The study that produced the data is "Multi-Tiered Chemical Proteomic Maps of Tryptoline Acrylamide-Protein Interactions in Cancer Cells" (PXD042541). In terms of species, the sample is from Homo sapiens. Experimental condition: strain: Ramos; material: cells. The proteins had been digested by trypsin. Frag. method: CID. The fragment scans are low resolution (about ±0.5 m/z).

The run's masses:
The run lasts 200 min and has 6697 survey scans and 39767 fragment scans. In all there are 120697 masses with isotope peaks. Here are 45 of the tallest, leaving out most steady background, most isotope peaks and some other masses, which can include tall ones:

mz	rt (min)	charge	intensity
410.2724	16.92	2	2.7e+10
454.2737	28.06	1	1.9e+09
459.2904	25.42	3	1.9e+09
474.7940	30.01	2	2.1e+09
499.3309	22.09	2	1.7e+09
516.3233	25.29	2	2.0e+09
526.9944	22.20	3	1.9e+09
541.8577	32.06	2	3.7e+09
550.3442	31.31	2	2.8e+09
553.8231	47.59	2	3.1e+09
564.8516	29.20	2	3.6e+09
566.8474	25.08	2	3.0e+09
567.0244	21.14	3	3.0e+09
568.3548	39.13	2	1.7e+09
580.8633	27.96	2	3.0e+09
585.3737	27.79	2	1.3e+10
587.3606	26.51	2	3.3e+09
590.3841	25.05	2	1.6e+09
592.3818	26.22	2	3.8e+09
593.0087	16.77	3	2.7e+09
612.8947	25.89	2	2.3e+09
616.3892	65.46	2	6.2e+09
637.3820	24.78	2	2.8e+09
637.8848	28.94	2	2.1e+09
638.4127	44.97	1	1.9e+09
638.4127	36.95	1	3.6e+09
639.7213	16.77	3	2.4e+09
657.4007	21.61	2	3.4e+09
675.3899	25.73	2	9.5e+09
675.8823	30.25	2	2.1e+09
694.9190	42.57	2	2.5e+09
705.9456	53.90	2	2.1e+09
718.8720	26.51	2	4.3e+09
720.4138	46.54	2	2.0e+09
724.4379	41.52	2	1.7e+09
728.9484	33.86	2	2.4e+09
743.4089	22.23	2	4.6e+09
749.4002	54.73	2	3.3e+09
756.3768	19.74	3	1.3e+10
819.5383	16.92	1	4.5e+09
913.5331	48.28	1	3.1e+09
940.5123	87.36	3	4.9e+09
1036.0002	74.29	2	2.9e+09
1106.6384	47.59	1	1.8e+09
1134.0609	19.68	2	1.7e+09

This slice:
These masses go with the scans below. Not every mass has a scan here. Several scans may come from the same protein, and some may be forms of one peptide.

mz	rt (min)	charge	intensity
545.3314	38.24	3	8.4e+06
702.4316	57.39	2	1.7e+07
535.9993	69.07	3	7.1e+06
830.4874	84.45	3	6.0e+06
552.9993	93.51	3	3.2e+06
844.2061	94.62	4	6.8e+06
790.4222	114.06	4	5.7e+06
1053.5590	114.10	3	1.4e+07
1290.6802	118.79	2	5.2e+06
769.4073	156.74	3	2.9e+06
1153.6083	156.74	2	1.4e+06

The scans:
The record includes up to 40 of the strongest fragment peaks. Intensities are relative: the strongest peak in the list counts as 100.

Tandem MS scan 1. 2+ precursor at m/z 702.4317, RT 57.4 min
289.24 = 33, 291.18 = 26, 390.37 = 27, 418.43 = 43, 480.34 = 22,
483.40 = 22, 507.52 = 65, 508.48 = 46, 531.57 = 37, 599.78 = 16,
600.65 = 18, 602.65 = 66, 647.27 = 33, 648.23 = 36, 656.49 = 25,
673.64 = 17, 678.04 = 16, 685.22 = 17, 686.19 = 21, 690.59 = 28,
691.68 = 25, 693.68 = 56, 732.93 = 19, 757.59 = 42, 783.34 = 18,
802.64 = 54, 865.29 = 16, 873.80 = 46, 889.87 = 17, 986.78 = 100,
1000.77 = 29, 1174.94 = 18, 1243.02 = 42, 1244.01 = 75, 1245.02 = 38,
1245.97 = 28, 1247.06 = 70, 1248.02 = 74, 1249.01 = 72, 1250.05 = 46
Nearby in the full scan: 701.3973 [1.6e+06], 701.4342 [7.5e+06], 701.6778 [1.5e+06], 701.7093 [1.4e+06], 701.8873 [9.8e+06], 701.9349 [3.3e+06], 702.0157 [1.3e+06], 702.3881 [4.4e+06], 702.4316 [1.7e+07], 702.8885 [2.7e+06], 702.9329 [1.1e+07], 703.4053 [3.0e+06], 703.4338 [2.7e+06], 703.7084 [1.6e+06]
First choice: [+304.2071]-LLAAEQTVVR
Certainty: good
Peaks accounted for:
  390.37 a1
  418.43 b1
  531.57 b2
  602.65 b3
  673.64 b4
  693.68 p-H2O++
  802.64 y7
  873.80 y8
  986.78 y9

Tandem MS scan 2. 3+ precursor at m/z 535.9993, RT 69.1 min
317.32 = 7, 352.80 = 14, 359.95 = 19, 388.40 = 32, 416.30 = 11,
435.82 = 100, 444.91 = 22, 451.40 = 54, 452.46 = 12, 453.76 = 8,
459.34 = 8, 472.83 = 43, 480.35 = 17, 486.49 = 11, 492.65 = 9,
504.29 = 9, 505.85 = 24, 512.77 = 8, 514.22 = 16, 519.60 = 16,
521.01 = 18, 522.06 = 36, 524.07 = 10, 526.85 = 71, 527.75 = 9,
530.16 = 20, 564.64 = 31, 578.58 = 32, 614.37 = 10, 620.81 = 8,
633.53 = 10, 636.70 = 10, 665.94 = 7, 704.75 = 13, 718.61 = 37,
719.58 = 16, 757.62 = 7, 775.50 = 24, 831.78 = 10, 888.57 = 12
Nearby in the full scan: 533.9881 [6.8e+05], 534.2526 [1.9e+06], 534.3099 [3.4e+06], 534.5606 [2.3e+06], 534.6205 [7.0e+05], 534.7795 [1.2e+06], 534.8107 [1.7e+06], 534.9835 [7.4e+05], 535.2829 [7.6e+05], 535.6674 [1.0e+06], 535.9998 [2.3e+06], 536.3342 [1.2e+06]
First choice: [+304.2071]-QPLTSNPLK[+304.2071]
Certainty: tentative
Peaks accounted for:
  388.40 y4++
  416.30 b5++
  451.40 y1
  452.46 y1 iso1
  512.77 b7-H2O++
  522.06 b7++
  564.64 y2
  578.58 b8++
  775.50 y4

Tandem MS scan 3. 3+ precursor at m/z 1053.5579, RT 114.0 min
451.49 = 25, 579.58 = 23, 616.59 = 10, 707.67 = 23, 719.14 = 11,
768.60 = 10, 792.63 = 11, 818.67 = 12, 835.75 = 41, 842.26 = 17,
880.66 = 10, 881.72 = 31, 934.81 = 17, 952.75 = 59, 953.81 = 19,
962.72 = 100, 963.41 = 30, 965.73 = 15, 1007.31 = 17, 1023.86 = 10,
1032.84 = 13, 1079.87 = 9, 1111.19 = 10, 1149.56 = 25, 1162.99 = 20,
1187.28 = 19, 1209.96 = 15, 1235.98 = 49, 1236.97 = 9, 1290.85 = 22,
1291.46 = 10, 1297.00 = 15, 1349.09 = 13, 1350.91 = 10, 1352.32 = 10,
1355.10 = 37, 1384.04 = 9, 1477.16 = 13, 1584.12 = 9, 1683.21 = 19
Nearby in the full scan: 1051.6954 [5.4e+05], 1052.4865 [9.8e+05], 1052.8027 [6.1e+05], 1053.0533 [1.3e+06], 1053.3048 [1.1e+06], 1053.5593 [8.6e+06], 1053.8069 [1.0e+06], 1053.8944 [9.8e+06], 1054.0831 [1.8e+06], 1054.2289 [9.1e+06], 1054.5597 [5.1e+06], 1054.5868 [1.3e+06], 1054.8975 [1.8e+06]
First choice: [+304.2071]-EGNYLAVGTSSAEVQLWDVQQQK[+304.2071]
Certainty: firm
Peaks accounted for:
  451.49 y1
  579.58 y2
  707.67 y3
  719.14 b12-H2O++
  768.60 b4
  792.63 b13++
  818.67 y4-NH3
  835.75 y4
  842.26 b14++
  881.72 b5
  934.81 y5
  952.75 b6
  953.81 b6 iso1
  962.72 b16++
  1023.86 a7
  1032.84 y6-NH3
  1162.99 b19++
  1209.96 b9
  1235.98 y7
  1236.97 y7 iso1
  1290.85 b21++
  1297.00 b10
  1349.09 y8
  1355.10 b22++
  1384.04 b11
  1477.16 y9
  1584.12 b13
  1683.21 b14

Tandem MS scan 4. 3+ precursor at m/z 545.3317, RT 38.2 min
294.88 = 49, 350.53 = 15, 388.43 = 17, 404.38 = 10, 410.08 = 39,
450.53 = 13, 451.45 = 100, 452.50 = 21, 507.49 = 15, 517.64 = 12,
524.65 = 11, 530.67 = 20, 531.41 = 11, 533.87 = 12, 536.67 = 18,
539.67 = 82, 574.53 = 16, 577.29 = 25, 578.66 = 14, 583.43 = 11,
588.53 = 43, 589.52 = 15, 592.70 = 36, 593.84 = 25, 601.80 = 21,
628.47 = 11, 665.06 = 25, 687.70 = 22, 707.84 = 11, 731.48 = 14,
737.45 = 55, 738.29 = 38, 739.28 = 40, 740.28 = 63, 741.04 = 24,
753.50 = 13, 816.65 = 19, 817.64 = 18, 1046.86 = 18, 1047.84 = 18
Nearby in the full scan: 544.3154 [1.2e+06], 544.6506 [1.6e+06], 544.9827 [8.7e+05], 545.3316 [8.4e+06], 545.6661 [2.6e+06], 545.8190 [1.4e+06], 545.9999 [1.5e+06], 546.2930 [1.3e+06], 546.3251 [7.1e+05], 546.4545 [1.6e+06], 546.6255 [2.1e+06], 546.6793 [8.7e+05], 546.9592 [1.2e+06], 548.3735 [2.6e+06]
First choice: [+304.2071]-VLGLETEHK[+304.2071]
Certainty: firm
Peaks accounted for:
  294.88 y2++
  404.38 b1
  410.08 y4++
  450.53 b6-H2O++
  451.45 y1
  452.50 y1 iso1
  539.67 p-H2O+++
  574.53 b3
  583.43 b8-H2O++
  588.53 y2
  589.52 y2 iso1
  592.70 b8++
  687.70 b4
  816.65 b5
  1046.86 b7

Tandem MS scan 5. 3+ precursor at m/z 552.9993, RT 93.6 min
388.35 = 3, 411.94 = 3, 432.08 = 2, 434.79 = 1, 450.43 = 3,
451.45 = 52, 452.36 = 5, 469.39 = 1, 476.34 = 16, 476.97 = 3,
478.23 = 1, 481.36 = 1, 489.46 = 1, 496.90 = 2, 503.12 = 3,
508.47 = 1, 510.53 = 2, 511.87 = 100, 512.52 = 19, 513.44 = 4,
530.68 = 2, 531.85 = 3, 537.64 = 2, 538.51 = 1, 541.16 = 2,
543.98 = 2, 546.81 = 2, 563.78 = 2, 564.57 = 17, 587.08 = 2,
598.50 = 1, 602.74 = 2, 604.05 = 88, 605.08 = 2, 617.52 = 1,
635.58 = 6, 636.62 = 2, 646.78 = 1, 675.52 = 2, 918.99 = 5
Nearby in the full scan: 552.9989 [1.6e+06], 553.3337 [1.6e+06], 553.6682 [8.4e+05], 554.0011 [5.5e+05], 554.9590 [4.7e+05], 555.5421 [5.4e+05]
First choice: [+304.2071]-IQEFEAALK[+304.2071]
Certainty: tentative
Also possible: [+304.2071]-LQEFEAAIK[+304.2071], tentative
The I/L forms fit the peaks equally well.
Peaks accounted for (top candidate):
  411.94 b4++
  451.45 y1
  452.36 y1 iso1
  476.34 b5++
  503.12 b6-H2O++
  511.87 b6++
  564.57 y2
  604.05 b8++
  635.58 y3
  636.62 y3 iso1

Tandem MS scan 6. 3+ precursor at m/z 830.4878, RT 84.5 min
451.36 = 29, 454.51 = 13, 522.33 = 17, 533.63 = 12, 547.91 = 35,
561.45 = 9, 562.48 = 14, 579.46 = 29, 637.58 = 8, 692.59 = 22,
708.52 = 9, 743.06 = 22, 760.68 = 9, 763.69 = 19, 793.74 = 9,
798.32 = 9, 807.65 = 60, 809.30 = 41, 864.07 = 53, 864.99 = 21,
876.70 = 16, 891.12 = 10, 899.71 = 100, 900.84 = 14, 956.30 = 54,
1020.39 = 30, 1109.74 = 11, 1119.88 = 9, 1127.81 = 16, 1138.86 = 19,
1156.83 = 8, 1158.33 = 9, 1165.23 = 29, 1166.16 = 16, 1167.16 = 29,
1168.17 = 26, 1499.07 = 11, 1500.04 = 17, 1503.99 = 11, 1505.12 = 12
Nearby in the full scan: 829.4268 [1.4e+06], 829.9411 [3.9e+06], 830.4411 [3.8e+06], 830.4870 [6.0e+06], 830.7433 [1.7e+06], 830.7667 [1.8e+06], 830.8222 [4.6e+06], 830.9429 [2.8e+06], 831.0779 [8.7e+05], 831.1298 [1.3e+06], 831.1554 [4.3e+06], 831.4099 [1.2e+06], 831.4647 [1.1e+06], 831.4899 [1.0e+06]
First choice: [+304.2071]-EK[+304.2071]LDEFNELAIQK[+304.2071]
Certainty: firm
Peaks accounted for:
  451.36 y1
  547.91 b4++
  561.45 y2-H2O
  562.48 y2-NH3
  579.46 y2
  692.59 y3
  743.06 b7++
  763.69 y4
  807.65 b8++
  864.07 b9++
  876.70 y5
  899.71 b10++
  956.30 b11++
  1020.39 b12++
  1119.88 y7

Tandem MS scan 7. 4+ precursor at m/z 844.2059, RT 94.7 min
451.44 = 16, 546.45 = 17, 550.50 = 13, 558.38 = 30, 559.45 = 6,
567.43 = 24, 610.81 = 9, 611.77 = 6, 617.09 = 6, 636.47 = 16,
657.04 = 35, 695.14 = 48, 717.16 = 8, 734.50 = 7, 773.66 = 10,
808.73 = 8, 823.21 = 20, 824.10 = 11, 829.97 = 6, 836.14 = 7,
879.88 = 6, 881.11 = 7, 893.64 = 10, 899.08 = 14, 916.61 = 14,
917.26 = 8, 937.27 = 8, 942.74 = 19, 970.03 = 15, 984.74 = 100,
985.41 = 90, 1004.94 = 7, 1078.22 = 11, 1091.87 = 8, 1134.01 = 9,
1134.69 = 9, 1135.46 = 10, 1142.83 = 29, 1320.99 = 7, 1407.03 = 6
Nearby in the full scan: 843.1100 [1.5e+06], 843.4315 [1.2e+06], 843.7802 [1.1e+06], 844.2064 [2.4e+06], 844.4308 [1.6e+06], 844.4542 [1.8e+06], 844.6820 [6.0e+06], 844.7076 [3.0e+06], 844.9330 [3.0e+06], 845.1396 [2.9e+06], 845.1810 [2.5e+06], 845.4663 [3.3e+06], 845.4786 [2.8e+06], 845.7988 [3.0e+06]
First choice: [+304.2071]-APSEEDSLSSVPISPYK[+304.2071]DEPWK[+304.2071]
Certainty: good
Peaks accounted for:
  451.44 y1
  567.43 b8++
  610.81 b9++
  657.04 y11+++
  695.14 b11-H2O++
  734.50 y3
  836.14 y8++
  879.88 y9++
  984.74 y11++
  1320.99 b19++

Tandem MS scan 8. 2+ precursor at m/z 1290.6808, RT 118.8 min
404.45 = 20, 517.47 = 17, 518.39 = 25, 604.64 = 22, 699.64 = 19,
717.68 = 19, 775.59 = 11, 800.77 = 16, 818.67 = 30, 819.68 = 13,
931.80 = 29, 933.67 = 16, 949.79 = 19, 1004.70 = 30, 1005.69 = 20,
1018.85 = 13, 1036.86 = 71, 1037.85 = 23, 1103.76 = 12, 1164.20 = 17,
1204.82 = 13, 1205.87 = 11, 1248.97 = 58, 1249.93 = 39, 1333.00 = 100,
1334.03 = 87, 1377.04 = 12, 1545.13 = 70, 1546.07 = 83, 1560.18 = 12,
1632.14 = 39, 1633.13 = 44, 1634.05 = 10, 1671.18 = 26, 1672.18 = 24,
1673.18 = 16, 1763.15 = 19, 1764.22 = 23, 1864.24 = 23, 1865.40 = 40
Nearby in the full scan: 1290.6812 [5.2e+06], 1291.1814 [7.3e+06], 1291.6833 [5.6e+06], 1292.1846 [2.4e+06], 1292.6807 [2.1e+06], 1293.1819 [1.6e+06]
First choice: [+304.2071]-VLSLTMSPDGATVASAAADETLR
Certainty: firm
Peaks accounted for:
  404.45 b1
  517.47 b2
  518.39 y4
  604.64 b3
  699.64 b4-H2O
  717.68 b4
  775.59 y7
  800.77 b5-H2O
  818.67 b5
  819.68 b5 iso1
  931.80 b6-H2O
  933.67 y9
  949.79 b6
  1004.70 y10
  1005.69 y10 iso1
  1018.85 b7-H2O
  1036.86 b7
  1037.85 b7 iso1
  1103.76 y11
  1204.82 y12
  1205.87 y12 iso1
  1248.97 b9
  1249.93 b9 iso1
  1333.00 y14
  1334.03 y14 iso1
  1377.04 b11
  1545.13 y16
  1546.07 y16 iso1
  1632.14 y17
  1633.13 y17 iso1
  1763.15 y18
  1764.22 y18 iso1
  1864.24 y19

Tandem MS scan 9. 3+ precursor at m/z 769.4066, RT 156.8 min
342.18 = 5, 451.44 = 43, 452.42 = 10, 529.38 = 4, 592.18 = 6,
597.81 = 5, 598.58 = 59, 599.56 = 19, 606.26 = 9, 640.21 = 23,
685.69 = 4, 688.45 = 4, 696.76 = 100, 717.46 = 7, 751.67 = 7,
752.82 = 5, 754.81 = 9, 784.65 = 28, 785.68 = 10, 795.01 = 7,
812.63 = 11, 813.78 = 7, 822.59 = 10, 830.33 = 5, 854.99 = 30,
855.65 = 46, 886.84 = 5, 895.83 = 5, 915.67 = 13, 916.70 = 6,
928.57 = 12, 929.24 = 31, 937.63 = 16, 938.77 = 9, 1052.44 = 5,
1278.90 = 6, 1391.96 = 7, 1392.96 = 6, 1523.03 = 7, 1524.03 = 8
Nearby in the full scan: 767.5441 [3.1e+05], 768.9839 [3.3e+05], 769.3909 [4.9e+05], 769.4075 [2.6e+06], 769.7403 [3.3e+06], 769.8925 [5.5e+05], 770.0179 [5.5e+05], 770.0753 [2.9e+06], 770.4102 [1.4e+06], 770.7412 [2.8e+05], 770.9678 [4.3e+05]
First choice: [+304.2071]-EFGIADPDEIMWFK[+304.2071]
Certainty: firm
Peaks accounted for:
  451.44 y1
  452.42 y1 iso1
  598.58 y2
  599.56 y2 iso1
  640.21 b9++
  685.69 y8++
  696.76 b10++
  751.67 b4
  784.65 y3
  785.68 y3 iso1
  822.59 b5
  915.67 y4
  916.70 y4 iso1
  928.57 b13++
  937.63 b6
  938.77 b6 iso1
  1278.90 b9
  1391.96 b10
  1392.96 b10 iso1
  1523.03 b11
  1524.03 b11 iso1

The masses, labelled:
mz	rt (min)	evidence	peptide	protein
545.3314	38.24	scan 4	[+304.2071]-VLGLETEHK[+304.2071]	PCNT
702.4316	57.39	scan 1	[+304.2071]-LLAAEQTVVR	PCNT
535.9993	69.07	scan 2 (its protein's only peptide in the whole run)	[+304.2071]-QPLTSNPLK[+304.2071] (only a guess)	SPATA22, if the peptide is right (rests on one peptide)
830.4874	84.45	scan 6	[+304.2071]-EK[+304.2071]LDEFNELAIQK[+304.2071]	PCNT
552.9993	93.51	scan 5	[+304.2071]-IQEFEAALK[+304.2071] (I or L uncertain)	PCNT (or a close relative)
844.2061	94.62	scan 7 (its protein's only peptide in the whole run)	[+304.2071]-APSEEDSLSSVPISPYK[+304.2071]DEPWK[+304.2071]	MRPS18B (rests on one peptide)
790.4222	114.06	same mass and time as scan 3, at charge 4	[+304.2071]-EGNYLAVGTSSAEVQLWDVQQQK[+304.2071]	CDC20
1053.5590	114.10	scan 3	[+304.2071]-EGNYLAVGTSSAEVQLWDVQQQK[+304.2071]	CDC20
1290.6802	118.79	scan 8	[+304.2071]-VLSLTMSPDGATVASAAADETLR	CDC20
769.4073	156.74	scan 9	[+304.2071]-EFGIADPDEIMWFK[+304.2071]	ACOX1
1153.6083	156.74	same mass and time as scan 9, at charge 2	[+304.2071]-EFGIADPDEIMWFK[+304.2071]	ACOX1

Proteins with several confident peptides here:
- Scans 1, 4, 5 and 6: 4 peptides of Pericentrin (PCNT, O95613). These scans cover residues 670-678, 1538-1550, 1856-1864 and 2598-2607 of its 3336 residues. 1 of the peptides could also come from a close relative.
- Scans 3 and 8: 2 peptides of Cell division cycle protein 20 homolog (CDC20, Q12834). These scans cover residues 237-259 and 446-468 of its 499 residues.